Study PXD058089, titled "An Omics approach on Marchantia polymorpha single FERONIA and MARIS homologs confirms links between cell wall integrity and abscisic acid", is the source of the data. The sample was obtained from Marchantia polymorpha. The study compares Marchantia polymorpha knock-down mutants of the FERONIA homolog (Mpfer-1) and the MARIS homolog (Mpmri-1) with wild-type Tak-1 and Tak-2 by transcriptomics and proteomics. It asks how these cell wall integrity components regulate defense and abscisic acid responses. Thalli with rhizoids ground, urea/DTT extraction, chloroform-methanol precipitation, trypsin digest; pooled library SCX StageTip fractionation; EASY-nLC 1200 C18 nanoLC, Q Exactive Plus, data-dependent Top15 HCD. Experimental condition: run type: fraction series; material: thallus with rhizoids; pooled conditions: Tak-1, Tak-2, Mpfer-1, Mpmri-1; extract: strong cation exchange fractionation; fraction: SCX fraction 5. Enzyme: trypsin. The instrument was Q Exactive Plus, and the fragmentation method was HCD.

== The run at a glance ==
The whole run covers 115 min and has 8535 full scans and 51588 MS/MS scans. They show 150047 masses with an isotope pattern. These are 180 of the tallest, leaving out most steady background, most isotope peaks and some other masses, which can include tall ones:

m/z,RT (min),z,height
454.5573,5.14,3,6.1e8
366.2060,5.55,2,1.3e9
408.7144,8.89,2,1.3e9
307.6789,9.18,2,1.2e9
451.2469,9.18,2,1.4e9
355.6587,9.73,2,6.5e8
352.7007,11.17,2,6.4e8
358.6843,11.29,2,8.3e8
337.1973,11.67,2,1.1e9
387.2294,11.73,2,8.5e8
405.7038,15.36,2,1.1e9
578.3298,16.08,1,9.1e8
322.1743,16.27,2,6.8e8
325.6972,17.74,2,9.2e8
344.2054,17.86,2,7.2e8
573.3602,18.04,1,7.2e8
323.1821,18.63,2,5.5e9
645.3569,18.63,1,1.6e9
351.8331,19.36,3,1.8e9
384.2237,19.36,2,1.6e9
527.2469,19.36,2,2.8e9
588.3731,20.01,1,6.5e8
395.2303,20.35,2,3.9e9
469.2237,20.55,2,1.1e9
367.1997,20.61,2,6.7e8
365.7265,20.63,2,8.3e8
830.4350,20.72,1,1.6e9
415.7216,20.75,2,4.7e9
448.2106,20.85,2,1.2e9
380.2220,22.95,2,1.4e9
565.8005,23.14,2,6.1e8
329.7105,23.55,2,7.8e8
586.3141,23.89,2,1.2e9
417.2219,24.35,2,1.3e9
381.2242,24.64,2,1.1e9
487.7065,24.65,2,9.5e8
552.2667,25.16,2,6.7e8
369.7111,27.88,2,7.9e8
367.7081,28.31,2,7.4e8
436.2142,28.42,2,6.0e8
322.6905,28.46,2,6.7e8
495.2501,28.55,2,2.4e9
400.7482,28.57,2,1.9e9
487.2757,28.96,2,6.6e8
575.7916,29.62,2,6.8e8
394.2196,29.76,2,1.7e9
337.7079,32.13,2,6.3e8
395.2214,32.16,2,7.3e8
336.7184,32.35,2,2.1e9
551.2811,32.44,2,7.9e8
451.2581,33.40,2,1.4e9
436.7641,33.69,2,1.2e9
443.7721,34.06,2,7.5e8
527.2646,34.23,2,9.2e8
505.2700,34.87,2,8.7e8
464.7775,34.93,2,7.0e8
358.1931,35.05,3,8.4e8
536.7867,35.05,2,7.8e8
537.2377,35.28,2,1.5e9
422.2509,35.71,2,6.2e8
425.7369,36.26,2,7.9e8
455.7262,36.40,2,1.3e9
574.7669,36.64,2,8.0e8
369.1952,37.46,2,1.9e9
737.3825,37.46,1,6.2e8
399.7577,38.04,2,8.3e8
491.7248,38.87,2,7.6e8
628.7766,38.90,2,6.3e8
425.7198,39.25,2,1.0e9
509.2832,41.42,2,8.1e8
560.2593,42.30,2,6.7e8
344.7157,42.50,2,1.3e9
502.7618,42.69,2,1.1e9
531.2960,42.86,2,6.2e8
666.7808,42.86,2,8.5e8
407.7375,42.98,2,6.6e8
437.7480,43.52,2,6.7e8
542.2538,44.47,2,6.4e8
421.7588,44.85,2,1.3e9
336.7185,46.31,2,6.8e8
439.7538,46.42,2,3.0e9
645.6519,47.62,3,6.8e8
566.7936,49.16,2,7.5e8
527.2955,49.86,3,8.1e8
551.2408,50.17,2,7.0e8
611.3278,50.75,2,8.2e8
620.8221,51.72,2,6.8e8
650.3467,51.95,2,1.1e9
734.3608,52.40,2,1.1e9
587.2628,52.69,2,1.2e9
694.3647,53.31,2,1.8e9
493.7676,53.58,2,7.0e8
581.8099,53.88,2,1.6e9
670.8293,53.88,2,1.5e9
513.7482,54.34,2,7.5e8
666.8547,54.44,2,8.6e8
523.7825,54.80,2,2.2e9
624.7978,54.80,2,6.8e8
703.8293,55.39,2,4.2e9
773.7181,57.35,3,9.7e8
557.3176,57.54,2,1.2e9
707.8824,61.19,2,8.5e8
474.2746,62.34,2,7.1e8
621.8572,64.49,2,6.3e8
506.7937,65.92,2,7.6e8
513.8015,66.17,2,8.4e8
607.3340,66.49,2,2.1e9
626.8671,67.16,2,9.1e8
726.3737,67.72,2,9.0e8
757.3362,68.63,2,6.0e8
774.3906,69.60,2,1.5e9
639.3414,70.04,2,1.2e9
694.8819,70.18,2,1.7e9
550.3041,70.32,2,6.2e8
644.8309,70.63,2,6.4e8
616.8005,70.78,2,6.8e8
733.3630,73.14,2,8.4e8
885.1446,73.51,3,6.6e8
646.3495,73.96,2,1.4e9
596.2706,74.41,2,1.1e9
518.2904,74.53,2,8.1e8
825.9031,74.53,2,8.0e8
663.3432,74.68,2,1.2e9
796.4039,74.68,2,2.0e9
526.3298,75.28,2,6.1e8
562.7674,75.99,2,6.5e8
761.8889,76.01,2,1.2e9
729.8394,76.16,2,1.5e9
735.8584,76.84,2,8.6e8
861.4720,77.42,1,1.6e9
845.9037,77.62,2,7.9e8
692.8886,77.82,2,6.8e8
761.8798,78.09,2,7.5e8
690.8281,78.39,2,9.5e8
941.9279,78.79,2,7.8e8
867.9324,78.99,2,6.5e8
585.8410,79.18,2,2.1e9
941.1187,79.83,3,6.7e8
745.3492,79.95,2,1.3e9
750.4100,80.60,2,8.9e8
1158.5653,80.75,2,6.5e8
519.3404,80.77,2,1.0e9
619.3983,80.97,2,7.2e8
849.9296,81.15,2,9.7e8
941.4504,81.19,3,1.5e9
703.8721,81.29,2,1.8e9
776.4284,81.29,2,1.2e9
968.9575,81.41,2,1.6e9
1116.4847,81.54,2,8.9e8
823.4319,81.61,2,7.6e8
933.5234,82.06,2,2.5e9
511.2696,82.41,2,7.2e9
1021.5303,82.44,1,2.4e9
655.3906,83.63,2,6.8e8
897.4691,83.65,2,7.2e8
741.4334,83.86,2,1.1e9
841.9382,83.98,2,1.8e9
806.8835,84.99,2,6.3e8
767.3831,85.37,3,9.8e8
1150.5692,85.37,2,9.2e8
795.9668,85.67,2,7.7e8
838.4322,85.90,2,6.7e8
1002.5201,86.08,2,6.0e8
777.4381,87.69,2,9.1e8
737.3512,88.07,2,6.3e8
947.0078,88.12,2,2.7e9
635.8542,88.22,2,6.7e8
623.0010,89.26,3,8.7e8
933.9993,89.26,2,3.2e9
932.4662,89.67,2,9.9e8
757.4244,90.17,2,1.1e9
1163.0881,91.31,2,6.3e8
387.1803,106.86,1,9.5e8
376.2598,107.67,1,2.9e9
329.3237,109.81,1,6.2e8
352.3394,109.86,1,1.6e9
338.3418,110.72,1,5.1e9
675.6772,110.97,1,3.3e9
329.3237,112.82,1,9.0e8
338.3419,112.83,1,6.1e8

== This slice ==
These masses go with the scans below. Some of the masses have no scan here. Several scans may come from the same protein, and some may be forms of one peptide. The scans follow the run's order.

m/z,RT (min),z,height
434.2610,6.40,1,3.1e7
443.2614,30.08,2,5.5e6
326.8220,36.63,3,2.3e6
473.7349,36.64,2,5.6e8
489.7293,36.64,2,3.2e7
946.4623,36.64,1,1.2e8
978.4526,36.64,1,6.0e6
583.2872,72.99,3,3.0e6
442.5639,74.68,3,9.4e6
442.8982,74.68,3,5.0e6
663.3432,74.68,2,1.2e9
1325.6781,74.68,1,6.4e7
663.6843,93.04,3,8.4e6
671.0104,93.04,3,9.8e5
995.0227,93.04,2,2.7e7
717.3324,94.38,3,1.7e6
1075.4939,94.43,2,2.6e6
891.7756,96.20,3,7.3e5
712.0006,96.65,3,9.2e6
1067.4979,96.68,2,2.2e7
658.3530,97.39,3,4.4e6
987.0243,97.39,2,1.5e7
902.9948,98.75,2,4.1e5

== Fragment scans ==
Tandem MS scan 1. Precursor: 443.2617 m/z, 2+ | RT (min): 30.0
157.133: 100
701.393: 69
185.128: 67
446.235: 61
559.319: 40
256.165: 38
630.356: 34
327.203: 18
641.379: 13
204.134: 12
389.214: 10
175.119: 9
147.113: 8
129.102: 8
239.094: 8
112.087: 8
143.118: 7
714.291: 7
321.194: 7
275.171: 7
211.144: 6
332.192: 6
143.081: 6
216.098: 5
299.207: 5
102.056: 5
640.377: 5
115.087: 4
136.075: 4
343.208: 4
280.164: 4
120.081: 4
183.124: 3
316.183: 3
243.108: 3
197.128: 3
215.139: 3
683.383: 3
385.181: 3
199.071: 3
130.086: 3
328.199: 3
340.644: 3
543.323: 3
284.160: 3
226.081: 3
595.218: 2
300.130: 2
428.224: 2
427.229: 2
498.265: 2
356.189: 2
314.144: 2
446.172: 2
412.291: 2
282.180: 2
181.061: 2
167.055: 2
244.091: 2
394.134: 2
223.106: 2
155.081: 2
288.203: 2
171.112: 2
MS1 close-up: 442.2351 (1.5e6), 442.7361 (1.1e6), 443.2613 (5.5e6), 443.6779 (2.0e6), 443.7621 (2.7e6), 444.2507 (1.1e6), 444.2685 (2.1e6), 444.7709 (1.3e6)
Best match: ALAAIGGGAGK (99%)
Source protein: Elongation factor Tu (AXG93_1052s1180, A0A176VVX8)
Assignments: [(115.09, "internal-AA-CO"), (129.10, "y1-H2O"), (130.09, "y1-NH3"), (143.08, "internal-AA"), (143.12, "internal-IG-CO"), (147.11, "y1"), (157.13, "a2"), (171.11, "internal-IG"), (185.13, "b2"), (204.13, "y2"), (243.11, "internal-GGGA"), (256.17, "b3"), (275.17, "y3"), (280.16, "y7++"), (299.21, "a4"), (327.20, "b4"), (332.19, "y4"), (389.21, "y5"), (446.24, "y6"), (559.32, "y7"), (630.36, "y8"), (701.39, "y9")]

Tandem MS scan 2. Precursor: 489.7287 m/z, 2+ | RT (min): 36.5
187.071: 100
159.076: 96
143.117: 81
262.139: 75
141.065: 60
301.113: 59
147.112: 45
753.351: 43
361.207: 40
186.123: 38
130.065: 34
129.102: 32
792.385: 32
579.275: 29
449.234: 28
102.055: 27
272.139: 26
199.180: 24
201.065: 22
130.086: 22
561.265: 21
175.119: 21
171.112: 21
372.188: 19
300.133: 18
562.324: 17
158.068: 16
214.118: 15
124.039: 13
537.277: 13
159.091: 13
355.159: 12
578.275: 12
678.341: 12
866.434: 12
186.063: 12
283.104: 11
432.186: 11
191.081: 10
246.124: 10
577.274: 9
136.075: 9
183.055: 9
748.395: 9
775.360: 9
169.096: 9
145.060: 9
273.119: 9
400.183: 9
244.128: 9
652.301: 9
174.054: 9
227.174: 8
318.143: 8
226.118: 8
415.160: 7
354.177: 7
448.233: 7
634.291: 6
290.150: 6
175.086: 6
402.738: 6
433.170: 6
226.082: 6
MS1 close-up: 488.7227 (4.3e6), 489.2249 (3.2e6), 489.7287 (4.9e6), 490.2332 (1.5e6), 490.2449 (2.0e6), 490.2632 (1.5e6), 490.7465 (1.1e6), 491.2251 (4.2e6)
Best match: GENVW(+31.99)VDK (90%)
Source protein: Elongation factor Tu (AXG93_1052s1180, A0A176VVX8)
Assignments: [(102.06, "imm E"), (129.10, "y1-H2O"), (130.09, "y1-NH3"), (147.11, "y1"), (159.08, "a2"), (159.09, "imm W"), (186.12, "internal-NV-CO"), (187.07, "b2"), (214.12, "internal-NV"), (244.13, "y2-H2O"), (262.14, "y2"), (273.12, "a3"), (283.10, "b3-H2O"), (290.15, "internal-VW(+31.99)-CO"), (301.11, "b3"), (318.14, "internal-VW(+31.99)"), (361.21, "y3"), (372.19, "a4"), (400.18, "b4"), (432.19, "internal-NVW(+31.99)"), (433.17, "internal-W(+31.99)VD"), (561.27, "y4-H2O"), (579.28, "y4"), (678.34, "y5"), (775.36, "y6-NH3"), (792.39, "y6")]

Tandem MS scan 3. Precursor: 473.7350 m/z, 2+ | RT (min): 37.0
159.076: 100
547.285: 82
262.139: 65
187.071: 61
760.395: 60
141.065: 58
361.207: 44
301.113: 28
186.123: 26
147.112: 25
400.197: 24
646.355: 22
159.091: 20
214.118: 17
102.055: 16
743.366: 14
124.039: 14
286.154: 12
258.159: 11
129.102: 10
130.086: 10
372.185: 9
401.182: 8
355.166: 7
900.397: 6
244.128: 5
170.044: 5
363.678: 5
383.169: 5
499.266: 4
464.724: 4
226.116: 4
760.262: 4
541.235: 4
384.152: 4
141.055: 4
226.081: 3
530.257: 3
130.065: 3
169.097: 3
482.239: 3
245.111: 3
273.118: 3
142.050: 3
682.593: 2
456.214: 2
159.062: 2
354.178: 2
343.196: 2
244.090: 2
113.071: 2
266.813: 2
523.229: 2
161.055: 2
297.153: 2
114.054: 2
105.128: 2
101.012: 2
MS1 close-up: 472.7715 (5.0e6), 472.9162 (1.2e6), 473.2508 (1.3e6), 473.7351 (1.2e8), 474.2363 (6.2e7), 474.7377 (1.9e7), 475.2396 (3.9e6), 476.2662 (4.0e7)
Compared with scan 2, the neutral mass is about 31.99 Da lighter. The peaks in common include scan 2's b2, b3, y1, y2 and y3. Moved by the same mass: that scan's y4 to 547.29, y5 to 646.36, y6 to 760.40.
Best match: GENVWVDK (99%)
Source protein: Elongation factor Tu (AXG93_1052s1180, A0A176VVX8)
Assignments: [(102.06, "imm E"), (129.10, "y1-H2O"), (130.09, "y1-NH3"), (147.11, "y1"), (159.08, "a2"), (159.09, "imm W"), (186.12, "internal-NV-CO"), (187.07, "b2"), (214.12, "internal-NV"), (226.08, "internal-EN-H2O"), (244.09, "internal-EN"), (244.13, "y2-H2O"), (245.11, "y2-NH3"), (258.16, "internal-VW-CO"), (262.14, "y2"), (273.12, "a3"), (286.15, "internal-VW"), (301.11, "b3"), (343.20, "y3-H2O"), (361.21, "y3"), (372.19, "y6-NH3++"), (400.20, "internal-NVW"), (401.18, "internal-WVD"), (464.72, "prec-H2O++"), (499.27, "internal-NVWV"), (530.26, "y4-NH3"), (547.29, "y4"), (646.36, "y5"), (743.37, "y6-NH3"), (760.40, "y6")]

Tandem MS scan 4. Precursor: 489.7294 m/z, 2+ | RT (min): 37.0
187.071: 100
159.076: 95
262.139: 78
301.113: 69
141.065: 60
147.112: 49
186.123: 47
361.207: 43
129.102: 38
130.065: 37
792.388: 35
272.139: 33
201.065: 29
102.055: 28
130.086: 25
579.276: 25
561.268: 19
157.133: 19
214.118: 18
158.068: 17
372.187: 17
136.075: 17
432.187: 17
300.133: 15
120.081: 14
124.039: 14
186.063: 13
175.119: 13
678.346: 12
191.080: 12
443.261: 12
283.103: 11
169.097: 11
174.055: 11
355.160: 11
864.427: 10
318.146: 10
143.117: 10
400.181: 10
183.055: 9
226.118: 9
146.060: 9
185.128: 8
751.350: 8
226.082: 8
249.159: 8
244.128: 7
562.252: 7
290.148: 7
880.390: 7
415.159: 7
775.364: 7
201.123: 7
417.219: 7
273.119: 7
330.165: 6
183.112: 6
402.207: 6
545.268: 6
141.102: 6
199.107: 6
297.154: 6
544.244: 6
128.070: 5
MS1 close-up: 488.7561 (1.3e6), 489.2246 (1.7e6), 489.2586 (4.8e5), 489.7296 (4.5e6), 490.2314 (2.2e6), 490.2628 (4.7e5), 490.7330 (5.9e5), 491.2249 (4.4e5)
Same precursor as scan 2. The peaks in common include that scan's b3, b4, y1, y2, y3, y4, y5 and y6.
Best match: GENVW(+31.99)VDK (90%)
Source protein: Elongation factor Tu (AXG93_1052s1180, A0A176VVX8)
Assignments: [(102.06, "imm E"), (129.10, "y1-H2O"), (130.09, "y1-NH3"), (147.11, "y1"), (159.08, "a2"), (186.12, "internal-NV-CO"), (187.07, "b2"), (214.12, "internal-NV"), (244.13, "y2-H2O"), (262.14, "y2"), (273.12, "a3"), (283.10, "b3-H2O"), (290.15, "internal-VW(+31.99)-CO"), (301.11, "b3"), (318.15, "internal-VW(+31.99)"), (361.21, "y3"), (372.19, "a4"), (400.18, "b4"), (432.19, "internal-NVW(+31.99)"), (561.27, "y4-H2O"), (562.25, "y4-NH3"), (579.28, "y4"), (678.35, "y5"), (775.36, "y6-NH3"), (792.39, "y6")]

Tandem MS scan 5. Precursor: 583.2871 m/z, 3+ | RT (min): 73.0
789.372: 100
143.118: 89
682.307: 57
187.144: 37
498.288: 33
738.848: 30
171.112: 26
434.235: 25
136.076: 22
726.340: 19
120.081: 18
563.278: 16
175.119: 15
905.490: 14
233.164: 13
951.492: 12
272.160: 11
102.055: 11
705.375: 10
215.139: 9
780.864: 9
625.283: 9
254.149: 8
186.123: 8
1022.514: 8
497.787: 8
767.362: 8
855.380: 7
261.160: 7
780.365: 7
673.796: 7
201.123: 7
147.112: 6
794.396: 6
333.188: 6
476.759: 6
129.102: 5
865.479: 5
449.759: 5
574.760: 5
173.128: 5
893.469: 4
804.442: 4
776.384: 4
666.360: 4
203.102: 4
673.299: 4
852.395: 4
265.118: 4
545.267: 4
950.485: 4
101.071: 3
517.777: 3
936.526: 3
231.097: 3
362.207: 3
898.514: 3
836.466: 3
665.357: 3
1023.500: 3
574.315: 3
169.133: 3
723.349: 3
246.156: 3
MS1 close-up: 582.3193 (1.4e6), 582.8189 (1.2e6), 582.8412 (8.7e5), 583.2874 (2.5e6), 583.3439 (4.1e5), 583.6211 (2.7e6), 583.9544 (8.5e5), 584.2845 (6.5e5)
Best match: not identified

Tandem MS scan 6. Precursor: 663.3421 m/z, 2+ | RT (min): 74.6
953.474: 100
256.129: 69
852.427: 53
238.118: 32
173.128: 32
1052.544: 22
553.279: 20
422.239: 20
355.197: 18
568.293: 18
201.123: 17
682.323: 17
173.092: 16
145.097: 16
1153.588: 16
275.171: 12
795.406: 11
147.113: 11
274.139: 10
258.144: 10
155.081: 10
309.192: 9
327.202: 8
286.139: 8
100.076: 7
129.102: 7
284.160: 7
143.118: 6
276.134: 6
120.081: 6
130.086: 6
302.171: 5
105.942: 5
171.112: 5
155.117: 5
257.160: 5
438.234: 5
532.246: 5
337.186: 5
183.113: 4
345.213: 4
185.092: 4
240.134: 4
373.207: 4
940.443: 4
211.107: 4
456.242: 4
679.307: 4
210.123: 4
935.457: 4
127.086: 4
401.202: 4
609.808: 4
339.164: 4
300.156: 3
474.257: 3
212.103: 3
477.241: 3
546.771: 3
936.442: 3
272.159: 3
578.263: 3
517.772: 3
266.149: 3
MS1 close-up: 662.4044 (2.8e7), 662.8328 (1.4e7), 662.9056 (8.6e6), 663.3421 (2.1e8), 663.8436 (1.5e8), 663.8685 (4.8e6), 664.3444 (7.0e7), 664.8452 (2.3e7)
Best match: ATTVTGLEMFQK (99%)
Source protein: Elongation factor Tu (AXG93_1052s1180, A0A176VVX8)
Assignments: [(120.08, "imm F"), (129.10, "y1-H2O"), (130.09, "y1-NH3"), (143.12, "internal-GL-CO"), (145.10, "a2"), (147.11, "y1"), (155.08, "b2-H2O"), (171.11, "internal-GL"), (173.09, "b2"), (173.13, "internal-TV-CO"), (183.11, "internal-TV-H2O"), (201.12, "internal-TV"), (256.13, "b3-H2O"), (257.16, "y2-H2O"), (258.14, "y2-NH3"), (272.16, "internal-TGL"), (274.14, "b3"), (275.17, "y2"), (276.13, "internal-FQ"), (284.16, "internal-TTV-H2O"), (300.16, "internal-GLE"), (302.17, "internal-TTV"), (345.21, "a4"), (355.20, "b4-H2O"), (373.21, "b4"), (401.20, "internal-TGLE"), (422.24, "y3"), (456.24, "b5-H2O"), (474.26, "b5"), (477.24, "y8++"), (517.77, "y9-H2O++"), (553.28, "y4"), (568.29, "y10-H2O++"), (682.32, "y5"), (795.41, "y6"), (852.43, "y7"), (935.46, "y8-H2O"), (936.44, "y8-NH3"), (953.47, "y8"), (1052.54, "y9"), (1153.59, "y10")]

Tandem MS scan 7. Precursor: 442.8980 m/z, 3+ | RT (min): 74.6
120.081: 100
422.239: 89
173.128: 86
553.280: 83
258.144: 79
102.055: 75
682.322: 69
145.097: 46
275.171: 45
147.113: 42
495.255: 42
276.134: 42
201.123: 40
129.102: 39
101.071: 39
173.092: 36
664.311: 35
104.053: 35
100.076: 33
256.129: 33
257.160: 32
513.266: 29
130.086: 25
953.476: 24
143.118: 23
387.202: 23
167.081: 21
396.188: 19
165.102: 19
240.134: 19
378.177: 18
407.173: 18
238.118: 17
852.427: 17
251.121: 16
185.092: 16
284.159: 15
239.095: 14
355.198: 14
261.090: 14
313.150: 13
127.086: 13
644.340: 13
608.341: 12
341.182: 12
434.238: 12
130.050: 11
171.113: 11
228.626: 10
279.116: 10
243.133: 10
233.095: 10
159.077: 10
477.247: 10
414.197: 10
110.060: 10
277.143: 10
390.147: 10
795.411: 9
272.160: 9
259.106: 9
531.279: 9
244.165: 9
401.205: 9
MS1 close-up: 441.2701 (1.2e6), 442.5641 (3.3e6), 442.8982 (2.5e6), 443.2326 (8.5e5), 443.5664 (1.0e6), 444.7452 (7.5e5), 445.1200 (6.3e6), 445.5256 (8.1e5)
Best match: ATTVTGLEMFQK isolated at M+1 (99%)
Source protein: Elongation factor Tu (AXG93_1052s1180, A0A176VVX8)
Assignments: [(101.07, "imm Q"), (102.06, "imm E"), (104.05, "imm M"), (120.08, "imm F"), (129.10, "y1-H2O"), (130.09, "y1-NH3"), (143.12, "internal-GL-CO"), (145.10, "a2"), (147.11, "y1"), (159.08, "internal-TG"), (171.11, "internal-GL"), (173.09, "b2"), (173.13, "internal-TV-CO"), (201.12, "internal-TV"), (233.10, "internal-EM-CO"), (243.13, "internal-LE"), (251.12, "internal-MF-CO"), (256.13, "b3-H2O"), (257.16, "y2-H2O"), (258.14, "y2-NH3"), (261.09, "internal-EM"), (272.16, "internal-TGL"), (275.17, "y2"), (276.13, "internal-FQ"), (277.14, "y4++"), (279.12, "internal-MF"), (355.20, "b4-H2O"), (401.21, "internal-TGLE"), (407.17, "internal-MFQ"), (422.24, "y3"), (513.27, "b6-H2O"), (531.28, "b6"), (553.28, "y4"), (664.31, "y5-H2O"), (682.32, "y5"), (795.41, "y6"), (852.43, "y7"), (953.48, "y8")]

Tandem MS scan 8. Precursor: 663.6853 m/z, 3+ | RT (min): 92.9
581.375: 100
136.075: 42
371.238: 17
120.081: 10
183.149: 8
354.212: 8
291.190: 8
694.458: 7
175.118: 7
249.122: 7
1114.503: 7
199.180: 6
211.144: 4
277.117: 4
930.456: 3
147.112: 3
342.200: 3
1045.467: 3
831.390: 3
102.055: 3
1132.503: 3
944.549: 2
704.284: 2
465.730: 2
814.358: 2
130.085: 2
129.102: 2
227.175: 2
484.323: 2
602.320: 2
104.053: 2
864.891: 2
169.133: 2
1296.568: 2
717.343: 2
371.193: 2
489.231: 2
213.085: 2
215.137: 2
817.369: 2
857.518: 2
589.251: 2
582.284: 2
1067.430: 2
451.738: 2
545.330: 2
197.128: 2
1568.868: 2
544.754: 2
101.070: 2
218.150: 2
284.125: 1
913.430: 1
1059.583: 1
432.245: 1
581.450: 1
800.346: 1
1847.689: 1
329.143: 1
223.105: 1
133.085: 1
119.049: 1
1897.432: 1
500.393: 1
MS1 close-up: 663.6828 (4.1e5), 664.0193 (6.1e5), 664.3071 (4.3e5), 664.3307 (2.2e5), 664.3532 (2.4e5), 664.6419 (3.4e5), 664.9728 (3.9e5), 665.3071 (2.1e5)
Best match: ILDLM(+15.99)DNVDSYIPIPVR (99%)
Source protein: Elongation factor Tu (AXG93_1052s1180, A0A176VVX8)
Assignments: [(104.05, "imm M"), (136.08, "imm Y"), (169.13, "internal-PV-CO"), (175.12, "y1"), (183.15, "internal-IP-CO"), (197.13, "internal-PV"), (199.18, "a2"), (211.14, "internal-IP"), (227.18, "b2"), (291.19, "y5++"), (329.14, "internal-DNV"), (342.20, "b3"), (354.21, "y3-NH3"), (371.24, "y3"), (484.32, "y4"), (581.38, "y5"), (602.32, "b5"), (694.46, "y6"), (717.34, "b6"), (814.36, "b7-NH3"), (831.39, "b7"), (857.52, "y7"), (913.43, "b8-NH3"), (930.46, "b8"), (944.55, "y8"), (1045.47, "b9"), (1059.58, "y9"), (1114.50, "b10-H2O"), (1132.50, "b10")]

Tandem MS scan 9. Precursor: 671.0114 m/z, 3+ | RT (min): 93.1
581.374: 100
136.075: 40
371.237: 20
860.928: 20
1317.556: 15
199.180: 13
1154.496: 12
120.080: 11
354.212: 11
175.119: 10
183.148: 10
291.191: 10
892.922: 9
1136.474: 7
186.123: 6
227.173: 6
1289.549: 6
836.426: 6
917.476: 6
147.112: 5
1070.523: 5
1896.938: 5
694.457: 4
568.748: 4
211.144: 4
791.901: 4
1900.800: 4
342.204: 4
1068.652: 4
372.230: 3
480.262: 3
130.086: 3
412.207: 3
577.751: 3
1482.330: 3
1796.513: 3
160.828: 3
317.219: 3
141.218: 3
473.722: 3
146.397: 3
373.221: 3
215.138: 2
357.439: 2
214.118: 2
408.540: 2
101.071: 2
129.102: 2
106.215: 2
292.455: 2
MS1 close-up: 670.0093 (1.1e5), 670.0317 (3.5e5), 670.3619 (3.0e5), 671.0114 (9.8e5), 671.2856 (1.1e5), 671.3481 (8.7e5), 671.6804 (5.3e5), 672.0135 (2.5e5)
Best match: ILDLM(+15.99)DNVDSYIPIPVR with a sodium ion in place of a proton (+21.982 Da); the site is not settled (40%)
Source protein: Elongation factor Tu (AXG93_1052s1180, A0A176VVX8), if the peptide is right
Assignments: [(136.08, "imm Y"), (175.12, "y1"), (183.15, "internal-IP-CO"), (186.12, "y3++"), (199.18, "a2"), (211.14, "internal-IP"), (214.12, "internal-NV"), (227.17, "b2"), (291.19, "y5++"), (342.20, "b3"), (354.21, "y3-NH3"), (371.24, "y3"), (581.37, "y5"), (694.46, "y6"), (860.93, "y15-CH4SO++"), (892.92, "y15++"), (1136.47, "b10-H2O"), (1154.50, "b10"), (1317.56, "b11")]

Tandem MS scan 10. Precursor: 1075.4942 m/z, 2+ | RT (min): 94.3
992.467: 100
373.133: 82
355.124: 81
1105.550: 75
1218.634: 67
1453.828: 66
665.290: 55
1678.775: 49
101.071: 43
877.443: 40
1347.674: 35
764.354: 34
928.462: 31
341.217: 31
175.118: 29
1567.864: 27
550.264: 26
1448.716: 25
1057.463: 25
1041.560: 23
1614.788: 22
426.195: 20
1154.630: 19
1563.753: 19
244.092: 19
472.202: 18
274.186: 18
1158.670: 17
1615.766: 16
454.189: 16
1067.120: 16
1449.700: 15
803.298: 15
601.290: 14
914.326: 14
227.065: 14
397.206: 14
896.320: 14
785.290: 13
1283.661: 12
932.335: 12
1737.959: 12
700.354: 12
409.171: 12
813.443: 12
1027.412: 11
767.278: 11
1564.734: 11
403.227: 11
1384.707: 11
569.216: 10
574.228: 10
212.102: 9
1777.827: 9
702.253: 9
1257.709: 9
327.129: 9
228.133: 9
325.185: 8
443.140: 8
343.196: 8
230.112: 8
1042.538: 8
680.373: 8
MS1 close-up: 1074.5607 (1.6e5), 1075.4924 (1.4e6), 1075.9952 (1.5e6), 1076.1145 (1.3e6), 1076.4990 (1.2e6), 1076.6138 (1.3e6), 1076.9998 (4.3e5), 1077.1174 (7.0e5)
Best match: EDQVDDTELLDLVDM(+15.99)EVR (99%)
Source protein: Elongation factor Tu (AXG93_1052s1180, A0A176VVX8)
Assignments: [(101.07, "imm Q"), (175.12, "y1"), (227.07, "b2-H2O"), (228.13, "internal-QV"), (244.09, "internal-DQ"), (274.19, "y2"), (355.12, "b3-H2O"), (373.13, "b3"), (403.23, "y3"), (454.19, "b4-H2O"), (472.20, "b4"), (550.26, "y4"), (569.22, "b5-H2O"), (601.29, "y5-CH4SO"), (665.29, "y5"), (700.35, "y6-CH4SO"), (702.25, "b6"), (764.35, "y6"), (785.29, "b7-H2O"), (803.30, "b7"), (813.44, "y7-CH4SO"), (877.44, "y7"), (914.33, "b8-H2O"), (932.34, "b8"), (992.47, "y8"), (1027.41, "b9-H2O"), (1105.55, "y9"), (1154.63, "y10-CH4SO"), (1218.63, "y10"), (1347.67, "y11"), (1448.72, "y12"), (1563.75, "y13"), (1678.78, "y14"), (1777.83, "y15")]
Apparently also in the isolation window: QTLAGLNPVVIQALTQYPPK [z=2] - b2 230.11, y3 341.22, b3 343.20, y11 1257.71, y13 1453.83

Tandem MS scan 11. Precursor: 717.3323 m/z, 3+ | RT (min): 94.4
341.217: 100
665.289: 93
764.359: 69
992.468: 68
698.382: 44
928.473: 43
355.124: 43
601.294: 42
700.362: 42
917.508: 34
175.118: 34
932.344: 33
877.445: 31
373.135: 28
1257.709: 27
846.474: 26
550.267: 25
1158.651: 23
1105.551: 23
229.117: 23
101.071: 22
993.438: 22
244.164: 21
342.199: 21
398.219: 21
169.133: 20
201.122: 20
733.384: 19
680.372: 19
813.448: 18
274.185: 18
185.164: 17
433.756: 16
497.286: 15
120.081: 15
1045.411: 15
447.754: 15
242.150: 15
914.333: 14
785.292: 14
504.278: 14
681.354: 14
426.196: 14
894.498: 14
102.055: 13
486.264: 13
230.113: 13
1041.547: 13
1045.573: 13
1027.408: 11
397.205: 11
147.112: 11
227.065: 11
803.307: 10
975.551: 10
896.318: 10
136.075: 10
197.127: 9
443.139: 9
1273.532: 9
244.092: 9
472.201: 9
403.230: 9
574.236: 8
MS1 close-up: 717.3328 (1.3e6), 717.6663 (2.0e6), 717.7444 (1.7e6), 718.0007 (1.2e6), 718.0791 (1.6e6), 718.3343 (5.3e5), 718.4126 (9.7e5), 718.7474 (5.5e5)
Same neutral mass as scan 10, in a different charge state and at about the same time. Recurring here: that scan's y2, y3, y4, y5, y6, y7, y8 and y9.
Best match: EDQVDDTELLDLVDM(+15.99)EVR (99%)
Source protein: Elongation factor Tu (AXG93_1052s1180, A0A176VVX8)
Assignments: [(101.07, "imm Q"), (102.06, "a1"), (175.12, "y1"), (227.07, "b2-H2O"), (274.19, "y2"), (342.20, "internal-LLD"), (355.12, "b3-H2O"), (373.14, "b3"), (403.23, "y3"), (472.20, "b4"), (486.26, "y4-CH4SO"), (550.27, "y4"), (601.29, "y5-CH4SO"), (665.29, "y5"), (700.36, "y6-CH4SO"), (764.36, "y6"), (785.29, "b7-H2O"), (803.31, "b7"), (813.45, "y7-CH4SO"), (877.45, "y7"), (914.33, "b8-H2O"), (928.47, "y8-CH4SO"), (932.34, "b8"), (992.47, "y8"), (1027.41, "b9-H2O"), (1041.55, "y9-CH4SO"), (1045.41, "b9"), (1105.55, "y9"), (1273.53, "b11")]
Apparently also in the isolation window: QTLAGLNPVVIQALTQYPPK [z=3] - y1 147.11, b2 230.11, y2 244.16, y3 341.22, y4 504.28, b7 698.38, y6 733.38, y7 846.47, b9 894.50, y8 917.51, y10 1158.65, y11 1257.71

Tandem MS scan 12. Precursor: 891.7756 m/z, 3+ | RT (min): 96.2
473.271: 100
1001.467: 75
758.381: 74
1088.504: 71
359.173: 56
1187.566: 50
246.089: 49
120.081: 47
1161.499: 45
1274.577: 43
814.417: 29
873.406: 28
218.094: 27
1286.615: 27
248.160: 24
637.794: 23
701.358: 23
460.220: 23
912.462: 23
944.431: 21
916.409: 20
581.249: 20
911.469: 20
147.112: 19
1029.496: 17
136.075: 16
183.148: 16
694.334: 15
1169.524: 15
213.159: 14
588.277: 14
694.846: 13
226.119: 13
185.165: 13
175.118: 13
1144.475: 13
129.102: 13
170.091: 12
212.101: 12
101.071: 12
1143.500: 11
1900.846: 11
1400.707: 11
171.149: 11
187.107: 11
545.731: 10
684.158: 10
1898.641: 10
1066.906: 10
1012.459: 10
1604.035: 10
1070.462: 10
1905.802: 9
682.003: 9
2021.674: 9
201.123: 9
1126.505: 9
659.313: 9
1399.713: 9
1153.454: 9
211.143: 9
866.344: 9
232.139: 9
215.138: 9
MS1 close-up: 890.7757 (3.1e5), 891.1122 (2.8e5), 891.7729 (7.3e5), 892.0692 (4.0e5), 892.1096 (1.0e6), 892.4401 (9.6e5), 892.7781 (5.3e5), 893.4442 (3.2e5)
Best match: NMITGAAQMDGAILVVSGADGPMPQTK (99%)
Source protein: Elongation factor Tu (AXG93_1052s1180, A0A176VVX8)
Assignments: [(101.07, "imm Q"), (129.10, "y1-H2O"), (147.11, "y1"), (185.17, "internal-LV-CO"), (187.11, "internal-VS"), (213.16, "internal-LV"), (215.14, "internal-IT"), (218.09, "a2"), (226.12, "internal-PQ"), (246.09, "b2"), (248.16, "y2"), (359.17, "b3"), (460.22, "b4"), (473.27, "y4"), (588.28, "b6"), (659.31, "b7"), (701.36, "y6"), (758.38, "y7"), (873.41, "y8"), (944.43, "y9"), (1001.47, "y10"), (1088.50, "y11"), (1143.50, "b12-H2O"), (1144.48, "b12-NH3"), (1161.50, "b12"), (1187.57, "y12"), (1274.58, "b13"), (1286.62, "y13"), (1399.71, "y14"), (1400.71, "y14 isotope")]

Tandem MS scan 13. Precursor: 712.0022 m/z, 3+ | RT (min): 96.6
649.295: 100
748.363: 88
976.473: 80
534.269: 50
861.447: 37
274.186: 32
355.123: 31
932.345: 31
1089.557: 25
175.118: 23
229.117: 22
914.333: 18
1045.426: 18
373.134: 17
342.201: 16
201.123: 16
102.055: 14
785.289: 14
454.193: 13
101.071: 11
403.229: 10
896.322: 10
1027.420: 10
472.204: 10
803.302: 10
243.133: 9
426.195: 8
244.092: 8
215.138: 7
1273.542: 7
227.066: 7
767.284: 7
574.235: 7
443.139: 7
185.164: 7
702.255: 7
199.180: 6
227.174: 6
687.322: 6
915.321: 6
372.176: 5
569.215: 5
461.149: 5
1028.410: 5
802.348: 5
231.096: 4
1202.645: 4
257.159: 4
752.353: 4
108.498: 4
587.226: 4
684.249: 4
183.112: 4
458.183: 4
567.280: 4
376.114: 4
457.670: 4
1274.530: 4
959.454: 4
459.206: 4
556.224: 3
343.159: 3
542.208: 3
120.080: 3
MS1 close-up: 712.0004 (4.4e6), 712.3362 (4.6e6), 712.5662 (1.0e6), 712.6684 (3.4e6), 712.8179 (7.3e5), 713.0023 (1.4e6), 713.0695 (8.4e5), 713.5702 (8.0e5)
Against scan 10, the neutral mass is about 15.99 Da lighter. Shared peaks include that scan's b3, b4, b6, b7, b8, y1, y2 and y3. Shifted by that mass: scan 10's y4 to 534.27, y5 to 649.30, y6 to 748.36, y7 to 861.45, y8 to 976.47.
Best match: EDQVDDTELLDLVDMEVR (99%)
Source protein: Elongation factor Tu (AXG93_1052s1180, A0A176VVX8)
Assignments: [(101.07, "imm Q"), (102.06, "a1"), (175.12, "y1"), (199.18, "internal-LL-CO"), (201.12, "internal-LD-CO"), (215.14, "internal-EL-CO"), (227.07, "b2-H2O"), (227.17, "internal-LL"), (229.12, "internal-LD"), (231.10, "internal-TE"), (243.13, "internal-EL"), (244.09, "internal-DQ"), (257.16, "y2-NH3"), (274.19, "y2"), (342.20, "internal-LLD"), (343.16, "internal-DQV"), (355.12, "b3-H2O"), (373.13, "b3"), (376.11, "internal-DME"), (403.23, "y3"), (454.19, "b4-H2O"), (458.18, "internal-DQVD"), (459.21, "internal-DTEL"), (461.15, "internal-DDTE"), (472.20, "b4"), (534.27, "y4"), (569.22, "b5-H2O"), (587.23, "b5"), (649.30, "y5"), (684.25, "b6-H2O"), (702.26, "b6"), (748.36, "y6"), (785.29, "b7-H2O"), (803.30, "b7"), (861.45, "y7"), (914.33, "b8-H2O"), (915.32, "b8-NH3"), (932.35, "b8"), (959.45, "y8-NH3"), (976.47, "y8"), (1027.42, "b9-H2O"), (1028.41, "b9-NH3"), (1045.43, "b9"), (1089.56, "y9"), (1202.65, "y10"), (1273.54, "b11")]

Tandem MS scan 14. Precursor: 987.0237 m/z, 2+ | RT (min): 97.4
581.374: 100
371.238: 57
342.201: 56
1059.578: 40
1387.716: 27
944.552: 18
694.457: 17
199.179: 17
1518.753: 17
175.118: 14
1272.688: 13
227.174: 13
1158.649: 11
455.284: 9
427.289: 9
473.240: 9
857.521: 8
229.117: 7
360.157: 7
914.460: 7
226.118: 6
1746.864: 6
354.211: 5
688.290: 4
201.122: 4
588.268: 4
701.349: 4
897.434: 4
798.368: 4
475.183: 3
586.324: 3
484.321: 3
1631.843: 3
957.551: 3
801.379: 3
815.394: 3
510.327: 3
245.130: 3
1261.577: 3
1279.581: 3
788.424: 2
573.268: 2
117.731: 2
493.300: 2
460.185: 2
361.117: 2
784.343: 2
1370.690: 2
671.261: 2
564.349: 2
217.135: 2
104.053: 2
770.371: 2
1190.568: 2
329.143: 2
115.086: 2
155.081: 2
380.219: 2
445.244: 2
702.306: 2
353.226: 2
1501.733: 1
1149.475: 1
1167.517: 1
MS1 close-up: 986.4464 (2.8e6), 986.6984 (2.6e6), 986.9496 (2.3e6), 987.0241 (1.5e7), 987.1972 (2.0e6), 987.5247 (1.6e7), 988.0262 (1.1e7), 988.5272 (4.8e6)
Relative to scan 8, this peptide measures about 16.00 Da lighter. The peaks in common include that scan's y1, y3, y4, y5, y6, y7, y8 and y9. Shifted by that mass: that scan's b5 to 586.32, b6 to 701.35, b7 to 815.39, b8 to 914.46.
Best match: ILDLMDNVDSYIPIPVR (99%)
Source protein: Elongation factor Tu (AXG93_1052s1180, A0A176VVX8)
Assignments: [(104.05, "imm M"), (175.12, "y1"), (199.18, "a2"), (201.12, "internal-LD-CO"), (217.14, "internal-LM-CO"), (227.17, "b2"), (229.12, "internal-LD"), (245.13, "internal-LM"), (329.14, "internal-DNV"), (342.20, "b3"), (353.23, "y3-H2O"), (354.21, "y3-NH3"), (360.16, "internal-DLM"), (361.12, "internal-MDN"), (371.24, "y3"), (427.29, "a4"), (455.28, "b4"), (460.19, "internal-MDNV"), (473.24, "internal-LDLM"), (475.18, "internal-DLMD"), (484.32, "y4"), (564.35, "y5-NH3"), (581.37, "y5"), (586.32, "b5"), (694.46, "y6"), (701.35, "b6"), (798.37, "b7-NH3"), (815.39, "b7"), (857.52, "y7"), (897.43, "b8-NH3"), (914.46, "b8"), (944.55, "y8"), (1059.58, "y9"), (1158.65, "y10"), (1261.58, "b11-H2O"), (1272.69, "y11"), (1279.58, "b11"), (1370.69, "y12-NH3"), (1387.72, "y12"), (1501.73, "y13-NH3"), (1518.75, "y13"), (1631.84, "y14"), (1746.86, "y15")]

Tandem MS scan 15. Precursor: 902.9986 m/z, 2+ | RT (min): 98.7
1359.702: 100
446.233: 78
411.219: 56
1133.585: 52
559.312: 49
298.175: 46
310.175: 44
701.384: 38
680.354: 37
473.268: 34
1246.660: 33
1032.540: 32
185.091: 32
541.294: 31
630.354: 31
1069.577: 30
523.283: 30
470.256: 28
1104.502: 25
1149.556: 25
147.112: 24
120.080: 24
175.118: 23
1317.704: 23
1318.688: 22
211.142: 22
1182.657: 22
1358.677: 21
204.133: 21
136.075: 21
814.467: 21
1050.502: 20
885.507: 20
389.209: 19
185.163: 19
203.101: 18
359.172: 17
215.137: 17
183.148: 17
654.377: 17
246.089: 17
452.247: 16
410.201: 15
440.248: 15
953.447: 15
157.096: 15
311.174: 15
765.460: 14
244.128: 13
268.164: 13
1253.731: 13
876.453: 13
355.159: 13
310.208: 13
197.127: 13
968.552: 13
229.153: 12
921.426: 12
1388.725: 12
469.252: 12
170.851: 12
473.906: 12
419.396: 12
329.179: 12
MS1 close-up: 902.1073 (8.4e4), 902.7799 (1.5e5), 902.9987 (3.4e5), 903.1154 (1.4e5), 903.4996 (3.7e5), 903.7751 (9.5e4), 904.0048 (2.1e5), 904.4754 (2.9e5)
Against scan 1, the neutral mass is about 919.47 Da heavier. Shared peaks include scan 1's y1, y2, y5, y6, y8 and y9. Moved by the same mass: scan 1's b4 to 1246.66 (b13 here).
Best match: TTLTAALTM(+15.99)ALAAIGGGAGK (99%)
Source protein: Elongation factor Tu (AXG93_1052s1180, A0A176VVX8)
Assignments: [(147.11, "y1"), (185.09, "b2-H2O"), (203.10, "b2"), (204.13, "y2"), (244.13, "internal-TAA"), (298.18, "b3-H2O"), (389.21, "y5"), (446.23, "y6"), (470.26, "b5-H2O"), (541.29, "b6-H2O"), (559.31, "b6"), (630.35, "y8"), (654.38, "b7-H2O"), (701.38, "y9"), (814.47, "y10"), (885.51, "y11"), (1032.54, "y12"), (1133.59, "y13"), (1182.66, "b13-CH4SO"), (1246.66, "b13"), (1317.70, "y15"), (1388.73, "y16")]

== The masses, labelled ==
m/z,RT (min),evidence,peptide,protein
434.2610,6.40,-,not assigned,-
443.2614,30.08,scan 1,ALAAIGGGAGK,Elongation factor Tu (A0A176VVX8)
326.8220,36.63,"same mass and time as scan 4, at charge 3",GENVW(+31.99)VDK,Elongation factor Tu (A0A176VVX8)
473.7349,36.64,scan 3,GENVWVDK,Elongation factor Tu (A0A176VVX8)
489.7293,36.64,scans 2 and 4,GENVW(+31.99)VDK,Elongation factor Tu (A0A176VVX8)
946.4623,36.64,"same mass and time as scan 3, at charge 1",GENVWVDK,Elongation factor Tu (A0A176VVX8)
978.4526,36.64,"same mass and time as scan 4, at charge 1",GENVW(+31.99)VDK,Elongation factor Tu (A0A176VVX8)
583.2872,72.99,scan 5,not assigned,-
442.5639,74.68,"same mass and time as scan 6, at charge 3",ATTVTGLEMFQK,Elongation factor Tu (A0A176VVX8)
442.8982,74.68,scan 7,ATTVTGLEMFQK isolated at M+1,Elongation factor Tu (A0A176VVX8)
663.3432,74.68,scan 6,ATTVTGLEMFQK,Elongation factor Tu (A0A176VVX8)
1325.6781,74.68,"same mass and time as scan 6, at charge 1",ATTVTGLEMFQK,Elongation factor Tu (A0A176VVX8)
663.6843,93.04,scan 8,ILDLM(+15.99)DNVDSYIPIPVR,Elongation factor Tu (A0A176VVX8)
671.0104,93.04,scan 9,"ILDLM(+15.99)DNVDSYIPIPVR, carrying a sodium ion in place of a proton (+21.982 Da) at an undetermined site (only a guess)","Elongation factor Tu (A0A176VVX8), if the peptide is right"
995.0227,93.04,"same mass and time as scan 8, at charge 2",ILDLM(+15.99)DNVDSYIPIPVR,Elongation factor Tu (A0A176VVX8)
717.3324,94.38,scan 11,EDQVDDTELLDLVDM(+15.99)EVR,Elongation factor Tu (A0A176VVX8)
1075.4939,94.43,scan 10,EDQVDDTELLDLVDM(+15.99)EVR,Elongation factor Tu (A0A176VVX8)
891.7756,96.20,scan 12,NMITGAAQMDGAILVVSGADGPMPQTK,Elongation factor Tu (A0A176VVX8)
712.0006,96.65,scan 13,EDQVDDTELLDLVDMEVR,Elongation factor Tu (A0A176VVX8)
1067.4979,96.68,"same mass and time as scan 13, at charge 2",EDQVDDTELLDLVDMEVR,Elongation factor Tu (A0A176VVX8)
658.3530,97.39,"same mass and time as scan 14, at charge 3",ILDLMDNVDSYIPIPVR,Elongation factor Tu (A0A176VVX8)
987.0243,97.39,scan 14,ILDLMDNVDSYIPIPVR,Elongation factor Tu (A0A176VVX8)
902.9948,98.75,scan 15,TTLTAALTM(+15.99)ALAAIGGGAGK,Elongation factor Tu (A0A176VVX8)

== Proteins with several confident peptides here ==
- Scans 1, 2, 3, 4, 6, 7, 8, 10, 11, 12, 13, 14 and 15: 7 peptides of Elongation factor Tu (AXG93_1052s1180, A0A176VVX8). These scans cover residues 138-157, 203-229, 250-267, 303-327 and 375-386 of its 521 residues. Scan 9 may belong here too.